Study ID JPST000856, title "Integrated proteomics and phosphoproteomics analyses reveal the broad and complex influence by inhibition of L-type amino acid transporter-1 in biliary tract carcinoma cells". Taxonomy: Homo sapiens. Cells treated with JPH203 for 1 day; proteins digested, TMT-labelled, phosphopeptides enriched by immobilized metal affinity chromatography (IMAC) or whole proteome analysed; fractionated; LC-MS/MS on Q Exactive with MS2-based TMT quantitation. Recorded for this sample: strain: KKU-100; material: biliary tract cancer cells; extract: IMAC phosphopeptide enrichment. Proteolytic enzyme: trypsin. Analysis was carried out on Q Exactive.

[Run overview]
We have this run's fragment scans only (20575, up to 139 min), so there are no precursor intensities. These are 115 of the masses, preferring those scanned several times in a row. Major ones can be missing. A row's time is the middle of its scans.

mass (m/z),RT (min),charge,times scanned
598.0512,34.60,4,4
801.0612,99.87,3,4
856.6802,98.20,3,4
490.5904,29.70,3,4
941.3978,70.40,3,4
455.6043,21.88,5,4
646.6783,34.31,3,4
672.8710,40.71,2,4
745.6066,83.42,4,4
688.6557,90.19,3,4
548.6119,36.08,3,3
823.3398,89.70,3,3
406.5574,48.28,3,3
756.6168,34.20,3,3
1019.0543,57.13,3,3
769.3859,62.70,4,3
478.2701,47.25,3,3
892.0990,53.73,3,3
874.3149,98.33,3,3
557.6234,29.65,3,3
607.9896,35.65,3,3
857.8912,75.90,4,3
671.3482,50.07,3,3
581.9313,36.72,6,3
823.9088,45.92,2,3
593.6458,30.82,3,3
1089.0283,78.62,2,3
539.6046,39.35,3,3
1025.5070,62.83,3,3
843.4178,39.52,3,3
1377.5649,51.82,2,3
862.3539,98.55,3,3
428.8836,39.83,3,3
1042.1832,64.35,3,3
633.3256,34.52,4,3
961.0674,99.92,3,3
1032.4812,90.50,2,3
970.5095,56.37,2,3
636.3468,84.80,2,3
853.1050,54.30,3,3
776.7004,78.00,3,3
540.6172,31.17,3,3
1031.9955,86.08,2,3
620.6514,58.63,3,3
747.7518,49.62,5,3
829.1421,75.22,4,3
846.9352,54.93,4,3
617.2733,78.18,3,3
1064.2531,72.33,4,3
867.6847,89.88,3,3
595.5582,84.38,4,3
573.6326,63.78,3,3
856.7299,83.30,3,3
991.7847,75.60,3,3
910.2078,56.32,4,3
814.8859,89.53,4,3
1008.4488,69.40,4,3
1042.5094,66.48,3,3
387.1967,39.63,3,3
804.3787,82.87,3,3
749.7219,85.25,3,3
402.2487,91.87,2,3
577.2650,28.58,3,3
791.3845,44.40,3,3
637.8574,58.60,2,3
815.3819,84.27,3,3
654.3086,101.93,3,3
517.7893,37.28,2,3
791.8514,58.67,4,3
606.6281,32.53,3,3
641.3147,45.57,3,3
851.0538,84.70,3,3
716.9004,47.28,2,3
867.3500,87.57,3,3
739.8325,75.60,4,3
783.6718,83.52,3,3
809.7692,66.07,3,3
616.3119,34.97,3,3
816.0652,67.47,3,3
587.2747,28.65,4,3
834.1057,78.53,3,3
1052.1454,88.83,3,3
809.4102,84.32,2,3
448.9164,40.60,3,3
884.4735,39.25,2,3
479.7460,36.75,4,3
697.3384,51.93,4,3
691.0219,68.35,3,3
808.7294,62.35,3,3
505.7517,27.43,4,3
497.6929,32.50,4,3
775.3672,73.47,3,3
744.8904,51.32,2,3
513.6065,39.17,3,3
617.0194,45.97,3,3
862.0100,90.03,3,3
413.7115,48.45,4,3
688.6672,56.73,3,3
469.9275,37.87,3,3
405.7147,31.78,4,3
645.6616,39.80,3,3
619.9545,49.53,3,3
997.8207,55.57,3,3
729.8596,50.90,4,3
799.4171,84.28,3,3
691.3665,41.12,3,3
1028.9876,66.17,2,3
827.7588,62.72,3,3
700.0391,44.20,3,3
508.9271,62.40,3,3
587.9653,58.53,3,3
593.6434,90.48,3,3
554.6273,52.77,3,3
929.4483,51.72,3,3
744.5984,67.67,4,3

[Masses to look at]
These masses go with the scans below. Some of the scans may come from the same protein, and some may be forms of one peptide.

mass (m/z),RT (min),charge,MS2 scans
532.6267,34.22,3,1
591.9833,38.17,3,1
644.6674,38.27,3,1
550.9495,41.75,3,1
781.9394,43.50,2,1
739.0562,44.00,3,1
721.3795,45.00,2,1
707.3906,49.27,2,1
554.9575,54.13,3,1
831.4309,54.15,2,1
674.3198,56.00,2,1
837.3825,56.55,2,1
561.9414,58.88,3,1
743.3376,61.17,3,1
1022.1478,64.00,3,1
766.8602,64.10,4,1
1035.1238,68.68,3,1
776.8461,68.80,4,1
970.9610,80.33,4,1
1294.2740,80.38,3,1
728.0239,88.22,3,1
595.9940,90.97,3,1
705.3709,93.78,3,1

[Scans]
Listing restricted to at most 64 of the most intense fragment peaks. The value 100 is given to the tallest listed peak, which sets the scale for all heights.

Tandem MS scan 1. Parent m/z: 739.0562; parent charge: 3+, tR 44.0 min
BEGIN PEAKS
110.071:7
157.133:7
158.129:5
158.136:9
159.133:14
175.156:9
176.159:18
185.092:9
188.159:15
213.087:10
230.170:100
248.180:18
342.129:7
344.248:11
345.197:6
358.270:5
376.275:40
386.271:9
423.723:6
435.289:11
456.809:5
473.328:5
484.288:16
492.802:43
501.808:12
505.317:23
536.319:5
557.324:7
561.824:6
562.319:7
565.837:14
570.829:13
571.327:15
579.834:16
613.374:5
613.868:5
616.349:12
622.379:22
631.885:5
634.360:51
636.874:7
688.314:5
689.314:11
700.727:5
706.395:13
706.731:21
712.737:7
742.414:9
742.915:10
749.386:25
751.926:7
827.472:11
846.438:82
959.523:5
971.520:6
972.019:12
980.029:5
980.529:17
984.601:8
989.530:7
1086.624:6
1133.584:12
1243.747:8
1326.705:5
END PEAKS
Peak identities: 376.275 (y1 +K[TMT6plex]); 505.317 (y2 +E); 634.360 (y3 +E); 749.386 (y4 +D); 846.438 (y5 +P); 423.723 (y5^2); 959.523 (y6 +I); 1133.584 (y8 +SS); 386.271 (b1 +[TMT6plex]-R); 616.349 (y3-18); 435.289 (b4-98^2); 984.601 (b5-98); 492.802 (b5-98^2); 536.319 (b6-98^2); 579.834 (b7-98^2); 742.414 (b10-98^2); 706.395 (p-98^3); 185.092 (internal PD-28); 213.087 (internal PD); 342.129 (internal PDE); 230.170 (whole tag); 706.731 (p-98^3+i); 742.915 (b10-98^2+i)
Sequence: [TMT6plex]-RK[TMT6plex]GS[Phospho]DSSIPDEEK[TMT6plex] [very strong]
From: Probable JmjC domain-containing histone demethylation protein 2C (JMJD1C, Q15652)

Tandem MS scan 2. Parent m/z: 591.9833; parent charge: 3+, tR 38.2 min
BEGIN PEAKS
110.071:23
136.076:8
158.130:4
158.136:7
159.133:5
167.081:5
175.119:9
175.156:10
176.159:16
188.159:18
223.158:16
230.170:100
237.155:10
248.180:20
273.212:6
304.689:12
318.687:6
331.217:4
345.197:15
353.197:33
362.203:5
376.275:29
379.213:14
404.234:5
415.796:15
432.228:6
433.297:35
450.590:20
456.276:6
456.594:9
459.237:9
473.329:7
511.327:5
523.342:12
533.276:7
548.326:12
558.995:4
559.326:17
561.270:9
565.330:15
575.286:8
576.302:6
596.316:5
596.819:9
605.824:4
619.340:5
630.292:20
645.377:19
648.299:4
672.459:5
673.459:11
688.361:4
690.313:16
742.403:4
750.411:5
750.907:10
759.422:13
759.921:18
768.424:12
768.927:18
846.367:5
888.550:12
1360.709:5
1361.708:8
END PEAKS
Peak identities: 376.275 (y1 +K[TMT6plex]); 415.796 (y3^2 +PK[TMT6plex]); 331.217 (b1 +[TMT6plex]-T); 575.286 (b3 +ED); 690.313 (b4 +D); 846.367 (b6-98); 230.170 (whole tag)
Sequence: [TMT6plex]-TEDDSS[Phospho]PK[TMT6plex]K[TMT6plex] [weak]; [TMT6plex]-TEDDS[Phospho]SPK[TMT6plex]K[TMT6plex] [very weak]
The peaks do not settle the modification site.
From: Monocarboxylate transporter 2 (SLC16A7, O60669), if the peptide is right

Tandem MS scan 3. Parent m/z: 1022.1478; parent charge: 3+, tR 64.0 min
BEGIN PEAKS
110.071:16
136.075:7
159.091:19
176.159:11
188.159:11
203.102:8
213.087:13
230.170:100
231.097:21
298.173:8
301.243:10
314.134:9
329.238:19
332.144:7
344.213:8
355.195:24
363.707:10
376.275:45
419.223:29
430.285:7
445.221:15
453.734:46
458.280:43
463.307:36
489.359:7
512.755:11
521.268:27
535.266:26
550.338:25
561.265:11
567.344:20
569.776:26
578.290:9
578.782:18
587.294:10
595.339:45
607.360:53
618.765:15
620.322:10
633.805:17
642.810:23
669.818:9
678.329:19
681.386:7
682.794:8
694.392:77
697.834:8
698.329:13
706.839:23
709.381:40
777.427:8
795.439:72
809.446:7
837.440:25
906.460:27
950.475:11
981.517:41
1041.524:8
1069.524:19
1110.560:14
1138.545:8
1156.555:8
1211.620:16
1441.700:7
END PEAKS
Peak identities: 376.275 (y1 +K[TMT6plex]); 463.307 (y2 +S); 550.338 (y3 +S); 607.360 (y4 +G); 694.392 (y5 +S); 795.439 (y6 +T); 981.517 (y7 +W); 1110.560 (y8 +E); 1441.700 (y11 +TET); 329.238 (b1 +[TMT6plex]-V); 458.280 (b2 +E); 595.339 (b3 +H); 298.173 (b3^2); 709.381 (b4 +N); 355.195 (b4^2); 837.440 (b5 +Q); 419.223 (b5^2); 777.427 (y6-18); 906.460 (b6-98); 453.734 (b6-98^2); 1069.524 (b7-98); 535.266 (b7-98^2); 1156.555 (b8-98); 578.782 (b8-98^2); 618.765 (b8-18^2); 642.810 (b9-98^2); 682.794 (b9-18^2); 678.329 (b10-98^2); 706.839 (b11-98^2); 301.243 (a1); 430.285 (a2); 567.344 (a3); 681.386 (a4); 809.446 (a5); 203.102 (internal TE-28); 213.087 (internal TE-18); 231.097 (internal TE); 314.134 (internal TET-18); 332.144 (internal TET); 110.071 (imm(H)); 136.075 (imm(Y)); 159.091 (imm(W)); 230.170 (whole tag)
Sequence: [TMT6plex]-VEHNQS[Phospho]YSQAGITETEWTSGSSK[TMT6plex] [very strong]
From: Lamina-associated polypeptide 2, isoforms beta/gamma (TMPO, P42167)

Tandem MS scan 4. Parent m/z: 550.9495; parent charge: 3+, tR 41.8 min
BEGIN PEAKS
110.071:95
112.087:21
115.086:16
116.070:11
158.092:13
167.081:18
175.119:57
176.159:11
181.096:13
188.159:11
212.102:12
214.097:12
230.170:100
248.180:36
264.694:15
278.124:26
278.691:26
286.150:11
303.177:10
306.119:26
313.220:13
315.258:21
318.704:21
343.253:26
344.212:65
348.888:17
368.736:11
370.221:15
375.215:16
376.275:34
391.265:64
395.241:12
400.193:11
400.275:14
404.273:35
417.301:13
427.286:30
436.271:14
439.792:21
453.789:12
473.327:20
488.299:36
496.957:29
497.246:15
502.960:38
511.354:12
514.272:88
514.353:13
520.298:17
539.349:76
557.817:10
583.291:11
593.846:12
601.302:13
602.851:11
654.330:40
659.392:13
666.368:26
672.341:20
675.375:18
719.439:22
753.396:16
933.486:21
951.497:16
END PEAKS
Peak identities: 175.119 (y1 +R); 303.177 (y2 +Q); 514.272 (y4 +PN); 343.253 (b1 +[TMT6plex]-I); 400.275 (b2 +G); 278.691 (b3^2 +R); 158.092 (y1-17); 286.150 (y2-17); 400.193 (y3-17); 497.246 (y4-17); 583.291 (y5-98); 654.330 (y6-98); 753.396 (y7-98); 539.349 (b3-17); 318.704 (b4-17^2); 520.298 (b8-98^2); 315.258 (a1); 112.087 (imm(R-17)); 230.170 (whole tag)
Sequence: [TMT6plex]-IGRPM[Oxidation]VAS[Phospho]PNQR [very strong]
From: Isoform 6 of Ankyrin repeat and KH domain-containing protein 1 (ANKHD1, Q8IWZ3-6)

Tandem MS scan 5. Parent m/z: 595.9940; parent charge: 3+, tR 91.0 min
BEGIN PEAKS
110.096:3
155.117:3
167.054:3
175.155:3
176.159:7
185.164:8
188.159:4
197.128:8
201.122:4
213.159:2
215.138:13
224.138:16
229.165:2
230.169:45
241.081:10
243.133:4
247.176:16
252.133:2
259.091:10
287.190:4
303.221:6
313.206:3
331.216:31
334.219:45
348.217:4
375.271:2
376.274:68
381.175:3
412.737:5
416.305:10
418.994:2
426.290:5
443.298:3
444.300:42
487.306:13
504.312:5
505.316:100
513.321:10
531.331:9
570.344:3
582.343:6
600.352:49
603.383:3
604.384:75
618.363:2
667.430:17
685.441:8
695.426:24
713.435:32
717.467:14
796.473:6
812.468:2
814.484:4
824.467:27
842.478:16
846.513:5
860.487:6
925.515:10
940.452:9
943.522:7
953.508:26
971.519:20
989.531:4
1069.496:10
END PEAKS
Peak identities: 376.274 (y1 +K[TMT6plex]); 505.316 (y2 +E); 604.384 (y3 +V); 717.467 (y4 +I); 846.513 (y5 +E); 331.216 (b1 +[TMT6plex]-T); 444.300 (b2 +I); 531.331 (b3 +S); 940.452 (b6 +S[Phospho]LE); 1069.496 (b7 +E); 487.306 (y2-18); 426.290 (b2-18); 513.321 (b3-18); 600.352 (b4-98); 713.435 (b5-98); 842.478 (b6-98); 971.519 (b7-98); 303.221 (a1); 416.305 (a2); 185.164 (internal IV-28); 201.122 (internal IS); 213.159 (internal IV); 215.138 (internal LE-28); 241.081 (internal EE-18); 243.133 (internal LE); 259.091 (internal EE); 230.169 (whole tag)
Sequence: [TMT6plex]-TISS[Phospho]LEEIVEK[TMT6plex] [very strong]
From: Transmembrane protein 192 (TMEM192, Q8IY95)

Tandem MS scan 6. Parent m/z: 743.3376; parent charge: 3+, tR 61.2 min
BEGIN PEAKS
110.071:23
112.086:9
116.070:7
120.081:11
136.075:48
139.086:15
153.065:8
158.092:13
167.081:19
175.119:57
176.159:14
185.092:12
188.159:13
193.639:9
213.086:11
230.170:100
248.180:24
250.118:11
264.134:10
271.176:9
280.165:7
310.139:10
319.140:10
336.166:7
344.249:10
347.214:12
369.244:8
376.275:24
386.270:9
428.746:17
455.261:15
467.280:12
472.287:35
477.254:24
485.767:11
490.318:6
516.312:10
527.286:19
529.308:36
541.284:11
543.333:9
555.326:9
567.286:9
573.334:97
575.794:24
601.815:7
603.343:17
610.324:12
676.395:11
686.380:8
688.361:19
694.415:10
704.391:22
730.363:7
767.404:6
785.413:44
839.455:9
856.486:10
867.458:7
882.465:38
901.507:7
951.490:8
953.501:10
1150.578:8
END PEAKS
Peak identities: 175.119 (y1 +R); 472.287 (y4 +PSL); 573.334 (y5 +T); 688.361 (y6 +D); 785.413 (y7 +P); 882.465 (y8 +P); 386.270 (b1 +[TMT6plex]-R); 193.639 (b1^2); 158.092 (y1-17); 271.176 (y2-17); 455.261 (y4-17); 555.326 (y5-18); 767.404 (y7-18); 951.490 (y9-98); 516.312 (b2-17); 603.343 (b3-17); 704.391 (b4-17); 867.458 (b5-17); 953.501 (b6-98); 477.254 (b6-98^2); 541.284 (b7-98^2); 167.081 (internal PS-18); 185.092 (internal PS); 213.086 (internal PD); 310.139 (internal PPD); 112.086 (imm(R-17)); 120.081 (imm(F)); 136.075 (imm(Y)); 230.170 (whole tag)
Sequence: [TMT6plex]-RFSTYS[Phospho]QS[Phospho]PPDTPSLR [strong]
From: Rho family-interacting cell polarization regulator 1 (RIPOR1, Q6ZS17)

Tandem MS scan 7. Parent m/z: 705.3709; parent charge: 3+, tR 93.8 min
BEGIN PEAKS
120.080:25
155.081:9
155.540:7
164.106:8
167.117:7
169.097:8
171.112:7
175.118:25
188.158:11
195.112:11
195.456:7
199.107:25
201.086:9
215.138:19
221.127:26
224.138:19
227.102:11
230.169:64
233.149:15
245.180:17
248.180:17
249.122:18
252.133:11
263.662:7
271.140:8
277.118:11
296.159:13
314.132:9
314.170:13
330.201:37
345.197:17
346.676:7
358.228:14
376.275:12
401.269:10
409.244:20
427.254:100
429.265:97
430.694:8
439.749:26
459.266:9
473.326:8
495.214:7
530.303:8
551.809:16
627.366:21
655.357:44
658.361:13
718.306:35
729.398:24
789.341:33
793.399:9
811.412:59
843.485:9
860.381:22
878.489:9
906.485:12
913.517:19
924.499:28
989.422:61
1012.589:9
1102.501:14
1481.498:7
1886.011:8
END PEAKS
Peak identities: 175.118 (y1 +R); 459.266 (y4 +VNA); 530.303 (y5 +A); 658.361 (y6 +Q); 729.398 (y7 +A); 913.517 (y9 +AL); 1012.589 (y10 +V); 345.197 (b1 +[TMT6plex]-N[Deamidated]); 718.306 (b4 +EED); 789.341 (b5 +A); 860.381 (b6 +A); 989.422 (b7 +E); 1102.501 (b8 +L); 271.140 (internal AQA); 296.159 (internal AEL-18); 314.170 (internal AEL); 230.169 (whole tag)
Sequence: [TMT6plex]-N[Deamidated]EEDAAELVALAQAVNAR [very strong]
From: Ubiquitin-like modifier-activating enzyme 1 (UBA1, P22314)

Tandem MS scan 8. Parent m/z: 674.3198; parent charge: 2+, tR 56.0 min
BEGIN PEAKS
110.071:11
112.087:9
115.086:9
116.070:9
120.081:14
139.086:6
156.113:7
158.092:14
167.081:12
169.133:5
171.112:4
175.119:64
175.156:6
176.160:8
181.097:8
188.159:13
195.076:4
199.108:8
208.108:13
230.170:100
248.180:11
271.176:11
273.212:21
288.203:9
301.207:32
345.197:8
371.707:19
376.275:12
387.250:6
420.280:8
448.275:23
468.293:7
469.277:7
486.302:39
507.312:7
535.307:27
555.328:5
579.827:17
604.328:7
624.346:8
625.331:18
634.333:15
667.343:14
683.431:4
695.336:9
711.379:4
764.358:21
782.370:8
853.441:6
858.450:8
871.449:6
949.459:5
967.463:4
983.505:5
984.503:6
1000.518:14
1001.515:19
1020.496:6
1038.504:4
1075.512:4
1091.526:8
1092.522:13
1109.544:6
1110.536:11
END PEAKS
Peak identities: 175.119 (y1 +R); 288.203 (y2 +L); 486.302 (y4 +PT); 301.207 (b1 +[TMT6plex]-A); 448.275 (b2 +F); 535.307 (b3 +S); 695.336 (b4 +C[Carbamidomethyl]); 158.092 (y1-17); 271.176 (y2-17); 468.293 (y4-18); 469.277 (y4-17); 555.328 (y5-98); 949.459 (y8-98); 764.358 (b5-98); 273.212 (a1); 420.280 (a2); 507.312 (a3); 667.343 (a4); 625.331 (p-98^2); 171.112 (internal PT-28); 181.097 (internal PT-18); 199.108 (internal PT); 112.087 (imm(R-17)); 120.081 (imm(F)); 230.170 (whole tag)
Sequence: [TMT6plex]-AFSC[Carbamidomethyl]S[Phospho]PTLR [very strong]
From: Zinc finger protein 136 (ZNF136, P52737)

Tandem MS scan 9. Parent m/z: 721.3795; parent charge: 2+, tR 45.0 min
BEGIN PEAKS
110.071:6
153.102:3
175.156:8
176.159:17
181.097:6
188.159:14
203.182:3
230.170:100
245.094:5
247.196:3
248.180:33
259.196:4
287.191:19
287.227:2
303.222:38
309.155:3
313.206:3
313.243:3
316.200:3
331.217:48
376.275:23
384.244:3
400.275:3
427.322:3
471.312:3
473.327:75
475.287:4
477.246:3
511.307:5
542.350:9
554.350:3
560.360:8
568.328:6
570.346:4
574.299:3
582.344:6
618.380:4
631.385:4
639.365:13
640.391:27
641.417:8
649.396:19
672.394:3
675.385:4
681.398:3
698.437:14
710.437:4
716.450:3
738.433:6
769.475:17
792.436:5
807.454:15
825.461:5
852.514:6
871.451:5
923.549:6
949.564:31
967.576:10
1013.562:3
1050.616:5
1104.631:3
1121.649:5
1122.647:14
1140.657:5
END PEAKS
Peak identities: 376.275 (y1 +K[TMT6plex]); 473.327 (y2 +P); 331.217 (b1 +[TMT6plex]-T); 542.350 (y3-98); 641.417 (y4-98); 698.437 (y5-98); 769.475 (y6-98); 1013.562 (y8-98); 511.307 (b3-64); 582.344 (b4-64); 639.365 (b5-64); 738.433 (b6-64); 871.451 (b7-98); 303.222 (a1); 400.275 (a2); 672.394 (p-98^2); 230.170 (whole tag)
Sequence: [TMT6plex]-TPM[Oxidation]AGVS[Phospho]PK[TMT6plex] [very strong]
From: Zinc finger protein 814 (ZNF814, B7Z6K7) (or a close relative)

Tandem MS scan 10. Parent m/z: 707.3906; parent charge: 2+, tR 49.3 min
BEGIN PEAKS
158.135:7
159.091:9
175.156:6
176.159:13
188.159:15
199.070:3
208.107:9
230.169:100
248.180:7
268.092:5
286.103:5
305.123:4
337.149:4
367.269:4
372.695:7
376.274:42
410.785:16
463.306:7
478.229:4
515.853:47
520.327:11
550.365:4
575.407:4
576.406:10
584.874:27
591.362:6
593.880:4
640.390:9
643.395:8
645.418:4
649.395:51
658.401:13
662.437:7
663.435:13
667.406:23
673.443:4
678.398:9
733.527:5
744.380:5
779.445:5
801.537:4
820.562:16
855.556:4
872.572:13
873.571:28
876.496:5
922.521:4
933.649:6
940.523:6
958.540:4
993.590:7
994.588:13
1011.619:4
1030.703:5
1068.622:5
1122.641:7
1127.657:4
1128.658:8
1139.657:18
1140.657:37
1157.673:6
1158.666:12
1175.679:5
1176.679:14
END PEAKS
Peak identities: 376.274 (y1 +K[TMT6plex]); 733.527 (y2 +K[TMT6plex]); 820.562 (y3 +S); 933.649 (y4 +L); 1030.703 (y5 +P); 515.853 (y5^2); 550.365 (y6-98^2); 593.880 (y7-98^2); 199.070 (b2-18); 286.103 (b3-98); 940.523 (b7-98); 658.401 (p-98^2); 230.169 (whole tag)
Sequence: [Acetyl]-SSS[Phospho]PLSK[TMT6plex]K[TMT6plex] [very strong]
From: Ubiquitin-like modifier-activating enzyme 1 (UBA1, P22314)

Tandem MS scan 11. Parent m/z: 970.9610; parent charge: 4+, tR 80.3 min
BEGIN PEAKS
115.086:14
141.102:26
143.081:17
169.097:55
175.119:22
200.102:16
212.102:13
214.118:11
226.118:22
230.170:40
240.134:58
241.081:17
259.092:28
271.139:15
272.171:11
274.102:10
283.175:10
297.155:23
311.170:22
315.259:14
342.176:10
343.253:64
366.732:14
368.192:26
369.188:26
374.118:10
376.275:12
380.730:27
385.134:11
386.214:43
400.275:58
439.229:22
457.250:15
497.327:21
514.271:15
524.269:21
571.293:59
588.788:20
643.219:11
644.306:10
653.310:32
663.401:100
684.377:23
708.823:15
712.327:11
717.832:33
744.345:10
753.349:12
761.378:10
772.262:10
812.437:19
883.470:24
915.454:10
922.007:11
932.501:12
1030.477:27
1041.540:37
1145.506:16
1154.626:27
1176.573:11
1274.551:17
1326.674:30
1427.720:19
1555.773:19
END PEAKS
Peak identities: 175.119 (y1 +R); 386.214 (y3 +PN); 457.250 (y4 +A); 514.271 (y5 +G); 571.293 (y6 +G); 684.377 (y7 +L); 812.437 (y8 +Q); 883.470 (y9 +A); 1041.540 (y11 +AS); 1154.626 (y12 +L); 1326.674 (y14 +GD); 1427.720 (y15 +T); 1555.773 (y17 +GA); 343.253 (b1 +[TMT6plex]-I); 400.275 (b2 +G); 497.327 (b3 +P); 761.378 (b5 +PS[Phospho]); 915.454 (b7 +PG); 1030.477 (b8 +D); 1145.506 (b9 +D); 1274.551 (b10 +E); 369.188 (y3-17); 663.401 (b5-98); 932.501 (b8-98); 1176.573 (b10-98); 315.259 (a1); 115.086 (internal AA-28); 141.102 (internal AP-28); 143.081 (internal AA); 169.097 (internal AP); 200.102 (internal AQ); 212.102 (internal PN); 214.118 (internal AAA); 226.118 (internal GAP); 240.134 (internal APA); 241.081 (internal EE-18); 259.092 (internal EE); 271.139 (internal AAAG); 274.102 (internal TGD); 297.155 (internal AGAP); 311.170 (internal APAA); 368.192 (internal PAAAG); 374.118 (internal DEE); 385.134 (internal PGDD); 439.229 (internal PAAAGA); 643.219 (internal PGDDEE); 230.170 (whole tag)
Sequence: [TMT6plex]-IGPPS[Phospho]PGDDEEEAAAAAGAPAAAGATGDLASAQLGGAPNR [very strong]
From: Transcription factor Sp3 (SP3, Q02447)

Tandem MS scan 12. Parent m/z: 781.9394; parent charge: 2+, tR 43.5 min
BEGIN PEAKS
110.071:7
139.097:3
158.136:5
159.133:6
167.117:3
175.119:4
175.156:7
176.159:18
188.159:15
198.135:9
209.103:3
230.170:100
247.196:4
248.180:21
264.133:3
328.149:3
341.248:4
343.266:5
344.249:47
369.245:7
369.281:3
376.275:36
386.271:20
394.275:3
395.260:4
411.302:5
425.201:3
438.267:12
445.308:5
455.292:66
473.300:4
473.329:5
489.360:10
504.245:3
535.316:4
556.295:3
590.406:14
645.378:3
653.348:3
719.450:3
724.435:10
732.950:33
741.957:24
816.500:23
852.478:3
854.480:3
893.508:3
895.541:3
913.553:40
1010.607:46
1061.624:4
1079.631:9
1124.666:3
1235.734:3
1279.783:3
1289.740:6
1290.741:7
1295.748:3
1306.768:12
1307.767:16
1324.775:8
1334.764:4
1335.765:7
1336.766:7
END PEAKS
Peak identities: 376.275 (y1 +K[TMT6plex]); 489.360 (y2 +I); 590.406 (y3 +T); 719.450 (y4 +E); 816.500 (y5 +P); 913.553 (y6 +P); 1010.607 (y7 +P); 386.271 (b1 +[TMT6plex]-R); 895.541 (y6-18); 1079.631 (y8-98); 455.292 (b2-98); 732.950 (p-98^2); 328.149 (internal PET); 425.201 (internal PPET); 230.170 (whole tag)
Sequence: [TMT6plex]-RS[Phospho]PPPETIK[TMT6plex] [very strong]
From: Probable JmjC domain-containing histone demethylation protein 2C (JMJD1C, Q15652)

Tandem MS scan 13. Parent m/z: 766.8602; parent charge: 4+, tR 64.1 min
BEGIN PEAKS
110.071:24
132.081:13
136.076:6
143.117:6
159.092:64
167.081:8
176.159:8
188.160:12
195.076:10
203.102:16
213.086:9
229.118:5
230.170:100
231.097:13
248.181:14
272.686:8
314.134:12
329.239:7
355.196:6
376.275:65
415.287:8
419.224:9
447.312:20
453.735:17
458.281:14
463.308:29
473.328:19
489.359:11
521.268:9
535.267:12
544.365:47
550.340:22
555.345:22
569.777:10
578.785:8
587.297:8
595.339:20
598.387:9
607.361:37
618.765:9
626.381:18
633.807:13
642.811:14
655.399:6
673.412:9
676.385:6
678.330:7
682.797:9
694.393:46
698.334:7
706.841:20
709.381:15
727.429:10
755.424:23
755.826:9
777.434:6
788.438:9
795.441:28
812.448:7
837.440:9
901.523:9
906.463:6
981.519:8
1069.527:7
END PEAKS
Same neutral mass as scan 3, at another charge and at about the same time. Shared peaks include scan 3's b5^2, y1, y2, y3, y4, y5, y6 and y7.
Peak identities: 376.275 (y1 +K[TMT6plex]); 463.308 (y2 +S); 550.340 (y3 +S); 607.361 (y4 +G); 694.393 (y5 +S); 795.441 (y6 +T); 981.519 (y7 +W); 329.239 (b1 +[TMT6plex]-V); 458.281 (b2 +E); 595.339 (b3 +H); 709.381 (b4 +N); 355.196 (b4^2); 837.440 (b5 +Q); 419.224 (b5^2); 755.826 (b11^2); 676.385 (y5-18); 777.434 (y6-18); 906.463 (b6-98); 453.735 (b6-98^2); 1069.527 (b7-98); 535.267 (b7-98^2); 578.785 (b8-98^2); 618.765 (b8-18^2); 642.811 (b9-98^2); 682.797 (b9-18^2); 678.330 (b10-98^2); 706.841 (b11-98^2); 203.102 (internal TE-28); 213.086 (internal TE-18); 231.097 (internal TE); 110.071 (imm(H)); 136.076 (imm(Y)); 159.092 (imm(W)); 230.170 (whole tag)
Sequence: [TMT6plex]-VEHNQS[Phospho]YSQAGITETEWTSGSSK[TMT6plex] [very strong]
From: Lamina-associated polypeptide 2, isoforms beta/gamma (TMPO, P42167)

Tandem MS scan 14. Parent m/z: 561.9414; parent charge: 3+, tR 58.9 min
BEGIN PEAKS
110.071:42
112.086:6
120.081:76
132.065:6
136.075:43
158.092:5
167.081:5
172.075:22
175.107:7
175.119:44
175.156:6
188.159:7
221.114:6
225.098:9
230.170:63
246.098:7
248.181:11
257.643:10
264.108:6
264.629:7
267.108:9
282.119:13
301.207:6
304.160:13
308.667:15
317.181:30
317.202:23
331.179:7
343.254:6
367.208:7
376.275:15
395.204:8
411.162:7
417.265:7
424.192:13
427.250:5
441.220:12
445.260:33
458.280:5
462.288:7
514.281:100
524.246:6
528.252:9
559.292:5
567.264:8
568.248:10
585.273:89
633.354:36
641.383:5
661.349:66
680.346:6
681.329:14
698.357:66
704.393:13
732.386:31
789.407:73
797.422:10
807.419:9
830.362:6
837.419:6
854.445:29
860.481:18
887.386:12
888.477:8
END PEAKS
Peak identities: 175.119 (y1 +R); 304.160 (y2 +E); 441.220 (y3 +H); 221.114 (y3^2); 528.252 (y4 +S); 264.629 (y4^2); 585.273 (y5 +G); 698.357 (y6 +L); 797.422 (y7 +V); 854.445 (y8 +G); 317.202 (b1 +[TMT6plex]-S); 445.260 (b2 +Q); 830.362 (b5 +S[Phospho]FA); 887.386 (b6 +G); 158.092 (y1-17); 424.192 (y3-17); 567.264 (y5-18); 568.248 (y5-17); 680.346 (y6-18); 681.329 (y6-17); 837.419 (y8-17); 427.250 (b2-18); 514.281 (b3-98); 661.349 (b4-98); 732.386 (b5-98); 789.407 (b6-98); 888.477 (b7-98); 417.265 (a2); 225.098 (internal SH); 264.108 (internal GSH-18); 267.108 (internal HE); 282.119 (internal GSH); 395.204 (internal LGSH); 411.162 (internal GSHE); 110.071 (imm(H)); 112.086 (imm(R-17)); 120.081 (imm(F)); 230.170 (whole tag)
Sequence: [TMT6plex]-SQS[Phospho]FAGVLGSHER [very strong]
From: Rho family-interacting cell polarization regulator 1 (RIPOR1, Q6ZS17)

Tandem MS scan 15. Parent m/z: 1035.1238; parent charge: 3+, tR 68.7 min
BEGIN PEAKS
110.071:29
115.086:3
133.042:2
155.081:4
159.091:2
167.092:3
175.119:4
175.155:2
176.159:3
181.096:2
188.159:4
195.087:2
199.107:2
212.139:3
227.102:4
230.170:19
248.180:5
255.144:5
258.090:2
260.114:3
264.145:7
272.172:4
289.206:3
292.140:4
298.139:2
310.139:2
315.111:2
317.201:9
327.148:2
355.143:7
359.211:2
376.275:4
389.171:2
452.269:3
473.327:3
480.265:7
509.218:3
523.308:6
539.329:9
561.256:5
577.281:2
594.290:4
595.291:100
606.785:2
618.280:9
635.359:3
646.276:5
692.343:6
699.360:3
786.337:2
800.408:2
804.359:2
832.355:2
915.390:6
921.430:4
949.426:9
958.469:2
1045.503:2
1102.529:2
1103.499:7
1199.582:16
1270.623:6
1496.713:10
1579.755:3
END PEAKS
Peak identities: 175.119 (y1 +R); 272.172 (y2 +P); 539.329 (y5 +PGL); 699.360 (y6 +C[Carbamidomethyl]); 800.408 (y7 +T); 958.469 (y9 +GT); 1045.503 (y10 +S); 1102.529 (y11 +G); 1199.582 (y12 +P); 1270.623 (y13 +A); 1496.713 (y15 +PE); 317.201 (b1 +[TMT6plex]-S); 480.265 (b2 +Y); 595.291 (b3 +D); 692.343 (b4 +P); 949.426 (b6 +PC[Carbamidomethyl]); 1103.499 (b8 +PG); 255.144 (y2-17); 1579.755 (y16-98); 577.281 (b3-18); 289.206 (a1); 452.269 (a2); 921.430 (a6); 155.081 (internal PG); 167.092 (internal GH-28); 195.087 (internal GH); 199.107 (internal PE-28); 227.102 (internal PE); 258.090 (internal PC[Carbamidomethyl]); 292.140 (internal PGH); 298.139 (internal PEA); 310.139 (internal DPP); 315.111 (internal C[Carbamidomethyl]PG); 355.143 (internal PPC[Carbamidomethyl]); 509.218 (internal PPC[Carbamidomethyl]PG); 646.276 (internal PPC[Carbamidomethyl]PGH); 110.071 (imm(H)); 133.042 (imm(C(cam))); 159.091 (imm(W)); 230.170 (whole tag)
Sequence: [TMT6plex]-SYDPPC[Carbamidomethyl]PGHWT[Phospho]PEAPGSGTTC[Carbamidomethyl]PGLPR [very strong]
From: Nucleolar protein 3 (NOL3, O60936)

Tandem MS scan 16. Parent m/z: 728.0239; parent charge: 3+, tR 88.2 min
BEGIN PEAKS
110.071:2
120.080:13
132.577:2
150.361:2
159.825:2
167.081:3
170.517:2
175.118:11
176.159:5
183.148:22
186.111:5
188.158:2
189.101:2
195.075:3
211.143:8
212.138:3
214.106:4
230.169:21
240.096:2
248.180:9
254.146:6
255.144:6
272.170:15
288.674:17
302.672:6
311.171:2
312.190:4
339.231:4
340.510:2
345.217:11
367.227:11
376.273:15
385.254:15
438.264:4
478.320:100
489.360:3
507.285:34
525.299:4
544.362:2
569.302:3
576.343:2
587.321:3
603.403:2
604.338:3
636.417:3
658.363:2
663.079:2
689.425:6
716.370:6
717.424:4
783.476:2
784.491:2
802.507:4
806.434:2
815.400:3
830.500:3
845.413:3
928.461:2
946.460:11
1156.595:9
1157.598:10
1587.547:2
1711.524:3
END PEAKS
Peak identities: 175.118 (y1 +R); 272.170 (y2 +P); 385.254 (y3 +I); 367.227 (b1 +[TMT6plex]-H); 438.264 (b2 +A); 815.400 (b5 +S[Phospho]PI); 255.144 (y2-17); 569.302 (y5-98); 716.370 (y6-98); 845.413 (y7-98); 946.460 (y8-98); 1156.595 (y10-98); 507.285 (b3-98); 254.146 (b3-98^2); 604.338 (b4-98); 302.672 (b4-98^2); 717.424 (b5-98); 830.500 (b6-98); 339.231 (a1); 312.190 (internal PIT); 110.071 (imm(H)); 120.080 (imm(F)); 230.169 (whole tag); 1157.598 (y10-98+i)
Sequence: [TMT6plex]-HAS[Phospho]PILPITEFS[Phospho]DIPR [strong]; [TMT6plex]-HAS[Phospho]PILPIT[Phospho]EFSDIPR [very weak]
The peaks do not settle the modification site.
From: Lamina-associated polypeptide 2, isoforms beta/gamma (TMPO, P42167)

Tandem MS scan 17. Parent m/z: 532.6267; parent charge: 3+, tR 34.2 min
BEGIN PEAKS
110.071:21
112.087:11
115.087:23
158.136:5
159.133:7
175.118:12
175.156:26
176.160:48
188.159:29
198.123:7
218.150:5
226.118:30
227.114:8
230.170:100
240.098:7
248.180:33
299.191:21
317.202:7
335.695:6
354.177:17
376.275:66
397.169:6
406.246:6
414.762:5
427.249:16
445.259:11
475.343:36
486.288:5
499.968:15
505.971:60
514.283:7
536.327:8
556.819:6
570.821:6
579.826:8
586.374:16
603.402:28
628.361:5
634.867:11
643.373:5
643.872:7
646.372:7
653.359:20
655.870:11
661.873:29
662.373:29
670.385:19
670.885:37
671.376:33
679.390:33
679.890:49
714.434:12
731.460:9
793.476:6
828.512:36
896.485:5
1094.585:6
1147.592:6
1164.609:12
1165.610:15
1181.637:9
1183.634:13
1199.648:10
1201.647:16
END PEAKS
Peak identities: 376.275 (y1 +K[TMT6plex]); 475.343 (y2 +V); 603.402 (y3 +Q); 731.460 (y4 +Q); 828.512 (y5 +P); 414.762 (y5^2); 317.202 (b1 +[TMT6plex]-S); 445.259 (b2 +Q); 586.374 (y3-17); 714.434 (y4-17); 406.246 (y5-17^2); 427.249 (b2-18); 514.283 (b3-98); 670.385 (b4-98); 335.695 (b4-98^2); 499.968 (p-98^3); 354.177 (internal PQQ); 112.087 (imm(R-17)); 230.170 (whole tag)
Sequence: [TMT6plex]-SQS[Phospho]RPQQVK[TMT6plex] [weak]; [TMT6plex]-S[Phospho]QSRPQQVK[TMT6plex] [weak]
The peaks do not settle the modification site.
From: Prickle-like protein 1 (PRICKLE1, Q96MT3)

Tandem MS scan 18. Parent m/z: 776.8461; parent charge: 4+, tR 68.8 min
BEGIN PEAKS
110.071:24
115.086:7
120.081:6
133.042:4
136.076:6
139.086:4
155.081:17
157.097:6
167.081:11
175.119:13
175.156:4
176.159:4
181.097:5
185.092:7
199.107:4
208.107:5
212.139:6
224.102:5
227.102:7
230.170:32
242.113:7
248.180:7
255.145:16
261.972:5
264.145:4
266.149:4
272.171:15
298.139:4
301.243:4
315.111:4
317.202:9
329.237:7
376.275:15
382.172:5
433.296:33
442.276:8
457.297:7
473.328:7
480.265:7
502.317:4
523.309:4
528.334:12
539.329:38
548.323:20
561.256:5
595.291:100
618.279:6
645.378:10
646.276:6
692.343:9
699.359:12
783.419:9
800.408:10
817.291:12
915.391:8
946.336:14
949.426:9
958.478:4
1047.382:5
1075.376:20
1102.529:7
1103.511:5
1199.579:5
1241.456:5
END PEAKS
Peak identities: 175.119 (y1 +R); 272.171 (y2 +P); 442.276 (y4 +GL); 539.329 (y5 +P); 699.359 (y6 +C[Carbamidomethyl]); 800.408 (y7 +T); 958.478 (y9 +GT); 1102.529 (y11 +GS); 1199.579 (y12 +P); 317.202 (b1 +[TMT6plex]-S); 480.265 (b2 +Y); 595.291 (b3 +D); 692.343 (b4 +P); 949.426 (b6 +PC[Carbamidomethyl]); 1103.511 (b8 +PG); 255.145 (y2-17); 155.081 (internal PG); 199.107 (internal PE-28); 224.102 (internal PGS-18); 227.102 (internal PE); 242.113 (internal PGS); 298.139 (internal PEA); 315.111 (internal C[Carbamidomethyl]PG); 646.276 (internal PPC[Carbamidomethyl]PGH); 110.071 (imm(H)); 133.042 (imm(C(cam))); 136.076 (imm(Y)); 230.170 (whole tag)
Sequence: [TMT6plex]-SYDPPC[Carbamidomethyl]PGHWT[Phospho]PEAPGSGTTC[Carbamidomethyl]PGLPR as its M+1 isotope [very strong]
From: Nucleolar protein 3 (NOL3, O60936)

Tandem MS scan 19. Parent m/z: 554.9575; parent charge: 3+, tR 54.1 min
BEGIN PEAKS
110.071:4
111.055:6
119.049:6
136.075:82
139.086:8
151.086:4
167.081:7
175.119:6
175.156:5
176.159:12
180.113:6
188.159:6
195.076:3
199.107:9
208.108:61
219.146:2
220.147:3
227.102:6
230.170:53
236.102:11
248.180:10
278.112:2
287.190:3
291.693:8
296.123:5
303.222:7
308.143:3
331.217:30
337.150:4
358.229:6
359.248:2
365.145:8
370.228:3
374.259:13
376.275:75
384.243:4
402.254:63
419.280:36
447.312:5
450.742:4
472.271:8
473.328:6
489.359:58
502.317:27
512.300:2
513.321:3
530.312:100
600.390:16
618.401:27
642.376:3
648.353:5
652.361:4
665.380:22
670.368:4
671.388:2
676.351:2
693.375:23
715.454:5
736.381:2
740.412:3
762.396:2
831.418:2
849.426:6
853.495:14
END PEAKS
Peak identities: 376.275 (y1 +K[TMT6plex]); 489.359 (y2 +L); 618.401 (y3 +E); 715.454 (y4 +P); 358.229 (y4^2); 331.217 (b1 +[TMT6plex]-T); 402.254 (b2 +A); 530.312 (b3 +Q); 693.375 (b4 +Y); 359.248 (y1-17); 600.390 (y3-18); 384.243 (b2-18); 512.300 (b3-18); 676.351 (b4-17); 762.396 (b5-18); 849.426 (b6-98); 303.222 (a1); 374.259 (a2); 502.317 (a3); 665.380 (a4); 199.107 (internal PE-28); 227.102 (internal PE); 136.075 (imm(Y)); 230.170 (whole tag)
Sequence: [TMT6plex]-TAQYSS[Phospho]PELK[TMT6plex] as its M+1 isotope [moderate]; [TMT6plex]-TAQYS[Phospho]SPELK[TMT6plex] as its M+1 isotope [very weak]
The peaks do not settle the modification site.
From: Endonuclease 8-like 3 (NEIL3, Q8TAT5)

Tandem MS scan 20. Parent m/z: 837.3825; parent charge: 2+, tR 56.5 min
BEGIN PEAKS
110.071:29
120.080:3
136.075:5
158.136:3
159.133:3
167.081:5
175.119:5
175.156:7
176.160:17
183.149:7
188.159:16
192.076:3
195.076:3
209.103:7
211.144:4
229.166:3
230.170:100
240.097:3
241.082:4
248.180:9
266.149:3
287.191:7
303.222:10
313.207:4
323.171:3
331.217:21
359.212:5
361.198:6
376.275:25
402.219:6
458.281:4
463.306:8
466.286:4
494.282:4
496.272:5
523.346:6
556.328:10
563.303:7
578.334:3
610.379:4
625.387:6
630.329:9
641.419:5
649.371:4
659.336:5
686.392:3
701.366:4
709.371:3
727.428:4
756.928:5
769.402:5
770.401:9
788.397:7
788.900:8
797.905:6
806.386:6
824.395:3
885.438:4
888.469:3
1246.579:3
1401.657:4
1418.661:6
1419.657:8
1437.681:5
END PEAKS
Peak identities: 376.275 (y1 +K[TMT6plex]); 523.346 (y2 +F); 610.379 (y3 +S); 770.401 (y4 +C[Carbamidomethyl]); 885.438 (y5 +D); 331.217 (b1 +[TMT6plex]-T); 494.282 (b2 +Y); 563.303 (b3-98); 806.386 (b5-98); 303.222 (a1); 466.286 (a2); 788.397 (p-98^2); 120.080 (imm(F)); 136.075 (imm(Y)); 230.170 (whole tag); 788.900 (p-98^2+i)
Sequence: [TMT6plex]-TYS[Phospho]QDC[Carbamidomethyl]SFK[TMT6plex] [very strong]
From: Protein polybromo-1 (PBRM1, Q86U86)

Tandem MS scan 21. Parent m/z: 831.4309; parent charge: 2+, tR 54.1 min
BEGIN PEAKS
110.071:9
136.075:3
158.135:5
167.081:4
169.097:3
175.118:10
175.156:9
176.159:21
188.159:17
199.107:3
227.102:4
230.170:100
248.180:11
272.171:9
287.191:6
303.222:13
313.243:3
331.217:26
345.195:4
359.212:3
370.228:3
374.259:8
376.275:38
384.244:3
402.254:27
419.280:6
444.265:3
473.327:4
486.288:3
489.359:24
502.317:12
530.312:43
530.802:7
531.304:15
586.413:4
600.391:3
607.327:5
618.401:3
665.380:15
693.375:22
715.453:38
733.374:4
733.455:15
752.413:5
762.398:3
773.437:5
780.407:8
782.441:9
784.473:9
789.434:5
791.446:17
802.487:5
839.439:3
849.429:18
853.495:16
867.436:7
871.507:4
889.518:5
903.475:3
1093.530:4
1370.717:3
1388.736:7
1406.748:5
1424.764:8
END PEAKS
Peak identities: 376.275 (y1 +K[TMT6plex]); 489.359 (y2 +L); 618.401 (y3 +E); 715.453 (y4 +P); 331.217 (b1 +[TMT6plex]-T); 402.254 (b2 +A); 530.312 (b3 +Q); 693.375 (b4 +Y); 780.407 (b5 +S); 600.391 (y3-18); 784.473 (y5-98); 871.507 (y6-98); 384.244 (b2-18); 762.398 (b5-18); 849.429 (b6-98); 303.222 (a1); 374.259 (a2); 502.317 (a3); 665.380 (a4); 752.413 (a5); 782.441 (p-98^2); 199.107 (internal PE-28); 227.102 (internal PE); 136.075 (imm(Y)); 230.170 (whole tag)
Sequence: [TMT6plex]-TAQYSS[Phospho]PELK[TMT6plex] [strong]
From: Endonuclease 8-like 3 (NEIL3, Q8TAT5)

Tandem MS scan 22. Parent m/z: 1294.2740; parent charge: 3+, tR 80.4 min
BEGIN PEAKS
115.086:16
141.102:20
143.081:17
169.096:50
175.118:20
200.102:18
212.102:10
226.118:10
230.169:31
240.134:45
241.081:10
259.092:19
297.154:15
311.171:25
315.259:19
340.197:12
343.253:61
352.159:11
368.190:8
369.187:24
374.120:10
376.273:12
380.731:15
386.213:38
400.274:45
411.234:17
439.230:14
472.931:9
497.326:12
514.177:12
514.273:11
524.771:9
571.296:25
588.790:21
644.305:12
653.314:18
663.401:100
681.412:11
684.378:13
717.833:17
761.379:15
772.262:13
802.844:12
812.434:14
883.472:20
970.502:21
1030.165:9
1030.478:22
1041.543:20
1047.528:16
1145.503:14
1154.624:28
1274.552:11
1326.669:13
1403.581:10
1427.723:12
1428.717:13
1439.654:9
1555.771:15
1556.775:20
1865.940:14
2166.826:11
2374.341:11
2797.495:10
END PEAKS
The same neutral mass as scan 11, in a different charge state and at about the same time. Recurring here: that scan's y7, y8, y9, y11, y12, y14, y15 and y17.
Peak identities: 175.118 (y1 +R); 386.213 (y3 +PN); 514.273 (y5 +GA); 571.296 (y6 +G); 684.378 (y7 +L); 812.434 (y8 +Q); 883.472 (y9 +A); 970.502 (y10 +S); 1041.543 (y11 +A); 1154.624 (y12 +L); 1326.669 (y14 +GD); 1427.723 (y15 +T); 1555.771 (y17 +GA); 1865.940 (y21); 343.253 (b1 +[TMT6plex]-I); 400.274 (b2 +G); 497.326 (b3 +P); 761.379 (b5 +PS[Phospho]); 1030.478 (b8 +PGD); 1145.503 (b9 +D); 1274.552 (b10 +E); 1403.581 (b11 +E); 369.187 (y3-17); 663.401 (b5-98); 1047.528 (b9-98); 315.259 (a1); 115.086 (internal AA-28); 141.102 (internal AP-28); 143.081 (internal AA); 169.096 (internal AP); 200.102 (internal AQ); 212.102 (internal PN); 226.118 (internal GAP); 240.134 (internal APA); 241.081 (internal EE-18); 259.092 (internal EE); 297.154 (internal AGAP); 311.171 (internal APAA); 368.190 (internal PAAAG); 374.120 (internal DEE); 439.230 (internal PAAAGA); 514.177 (internal PGDDE); 230.169 (whole tag); 1428.717 (y15+i); 1556.775 (y17+i)
Sequence: [TMT6plex]-IGPPS[Phospho]PGDDEEEAAAAAGAPAAAGATGDLASAQLGGAPNR [very strong]
From: Transcription factor Sp3 (SP3, Q02447)

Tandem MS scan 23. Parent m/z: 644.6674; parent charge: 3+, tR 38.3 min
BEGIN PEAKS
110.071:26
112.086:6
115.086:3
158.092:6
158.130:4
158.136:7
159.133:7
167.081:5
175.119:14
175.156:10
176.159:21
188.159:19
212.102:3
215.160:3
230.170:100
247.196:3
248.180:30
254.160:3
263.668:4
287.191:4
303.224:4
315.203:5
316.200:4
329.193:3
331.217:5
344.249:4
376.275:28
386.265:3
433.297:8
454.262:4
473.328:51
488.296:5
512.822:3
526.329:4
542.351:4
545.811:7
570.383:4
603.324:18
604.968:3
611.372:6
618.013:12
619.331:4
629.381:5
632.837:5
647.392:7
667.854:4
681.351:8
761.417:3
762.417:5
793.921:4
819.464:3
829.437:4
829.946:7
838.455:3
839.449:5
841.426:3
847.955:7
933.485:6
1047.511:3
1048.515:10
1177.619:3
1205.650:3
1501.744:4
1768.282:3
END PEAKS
Peak identities: 376.275 (y1 +K[TMT6plex]); 473.328 (y2 +P); 331.217 (b1 +[TMT6plex]-T); 488.296 (b5^2); 545.811 (b6^2 +D); 603.324 (b7^2 +D); 542.351 (y3-98); 629.381 (y4-98); 681.351 (b9-98^2); 303.224 (a1); 230.170 (whole tag)
Sequence: [TMT6plex]-TGK[TMT6plex]TEDDSS[Phospho]PK[TMT6plex] [strong]
From: Monocarboxylate transporter 2 (SLC16A7, O60669)

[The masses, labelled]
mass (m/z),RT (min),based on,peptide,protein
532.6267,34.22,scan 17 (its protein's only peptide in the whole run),[TMT6plex]-SQS[Phospho]RPQQVK[TMT6plex] (site uncertain),PRICKLE1 (rests on one peptide)
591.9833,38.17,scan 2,[TMT6plex]-TEDDSS[Phospho]PK[TMT6plex]K[TMT6plex] (uncertain),"SLC16A7, if the peptide is right"
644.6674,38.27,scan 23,[TMT6plex]-TGK[TMT6plex]TEDDSS[Phospho]PK[TMT6plex],SLC16A7
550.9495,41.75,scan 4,[TMT6plex]-IGRPM[Oxidation]VAS[Phospho]PNQR,ANKHD1
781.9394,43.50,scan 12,[TMT6plex]-RS[Phospho]PPPETIK[TMT6plex],JMJD1C
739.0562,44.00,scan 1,[TMT6plex]-RK[TMT6plex]GS[Phospho]DSSIPDEEK[TMT6plex],JMJD1C
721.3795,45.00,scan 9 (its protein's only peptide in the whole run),[TMT6plex]-TPM[Oxidation]AGVS[Phospho]PK[TMT6plex],ZNF814 (or a close relative) (rests on one peptide)
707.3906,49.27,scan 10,[Acetyl]-SSS[Phospho]PLSK[TMT6plex]K[TMT6plex],UBA1
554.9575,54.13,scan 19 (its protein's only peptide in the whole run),[TMT6plex]-TAQYSS[Phospho]PELK[TMT6plex] as its M+1 isotope (site uncertain),NEIL3 (rests on one peptide)
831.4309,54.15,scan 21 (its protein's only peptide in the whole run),[TMT6plex]-TAQYSS[Phospho]PELK[TMT6plex],NEIL3 (rests on one peptide)
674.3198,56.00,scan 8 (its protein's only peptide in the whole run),[TMT6plex]-AFSC[Carbamidomethyl]S[Phospho]PTLR,ZNF136 (rests on one peptide)
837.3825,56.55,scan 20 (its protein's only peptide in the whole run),[TMT6plex]-TYS[Phospho]QDC[Carbamidomethyl]SFK[TMT6plex],PBRM1 (rests on one peptide)
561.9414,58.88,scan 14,[TMT6plex]-SQS[Phospho]FAGVLGSHER,RIPOR1
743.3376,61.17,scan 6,[TMT6plex]-RFSTYS[Phospho]QS[Phospho]PPDTPSLR,RIPOR1
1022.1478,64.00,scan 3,[TMT6plex]-VEHNQS[Phospho]YSQAGITETEWTSGSSK[TMT6plex],TMPO
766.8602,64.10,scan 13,[TMT6plex]-VEHNQS[Phospho]YSQAGITETEWTSGSSK[TMT6plex],TMPO
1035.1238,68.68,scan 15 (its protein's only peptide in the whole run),[TMT6plex]-SYDPPC[Carbamidomethyl]PGHWT[Phospho]PEAPGSGTTC[Carbamidomethyl]PGLPR,NOL3 (rests on one peptide)
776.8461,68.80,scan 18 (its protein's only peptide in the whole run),[TMT6plex]-SYDPPC[Carbamidomethyl]PGHWT[Phospho]PEAPGSGTTC[Carbamidomethyl]PGLPR as its M+1 isotope,NOL3 (rests on one peptide)
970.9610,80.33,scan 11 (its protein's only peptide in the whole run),[TMT6plex]-IGPPS[Phospho]PGDDEEEAAAAAGAPAAAGATGDLASAQLGGAPNR,SP3 (rests on one peptide)
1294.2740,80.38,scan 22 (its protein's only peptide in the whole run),[TMT6plex]-IGPPS[Phospho]PGDDEEEAAAAAGAPAAAGATGDLASAQLGGAPNR,SP3 (rests on one peptide)
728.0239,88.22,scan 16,[TMT6plex]-HAS[Phospho]PILPITEFS[Phospho]DIPR (site uncertain),TMPO
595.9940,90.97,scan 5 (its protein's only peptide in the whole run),[TMT6plex]-TISS[Phospho]LEEIVEK[TMT6plex],TMEM192 (rests on one peptide)
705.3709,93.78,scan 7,[TMT6plex]-N[Deamidated]EEDAAELVALAQAVNAR,UBA1

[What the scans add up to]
- Scans 1 and 12: 2 peptides of Probable JmjC domain-containing histone demethylation protein 2C (JMJD1C, Q15652). These scans cover residues 314-326 and 616-624 of its 2540 residues.
- Scans 3, 13 and 16: 2 peptides of Lamina-associated polypeptide 2, isoforms beta/gamma (TMPO, P42167). These scans cover residues 217-239 and 304-319 of its 454 residues.
- Scans 6 and 14: 2 peptides of Rho family-interacting cell polarization regulator 1 (RIPOR1, Q6ZS17). These scans cover residues 20-32 and 344-359 of its 1223 residues.
- Scans 7 and 10: 2 peptides of Ubiquitin-like modifier-activating enzyme 1 (UBA1, P22314). These scans cover residues 2-9 and 351-368 of its 1058 residues.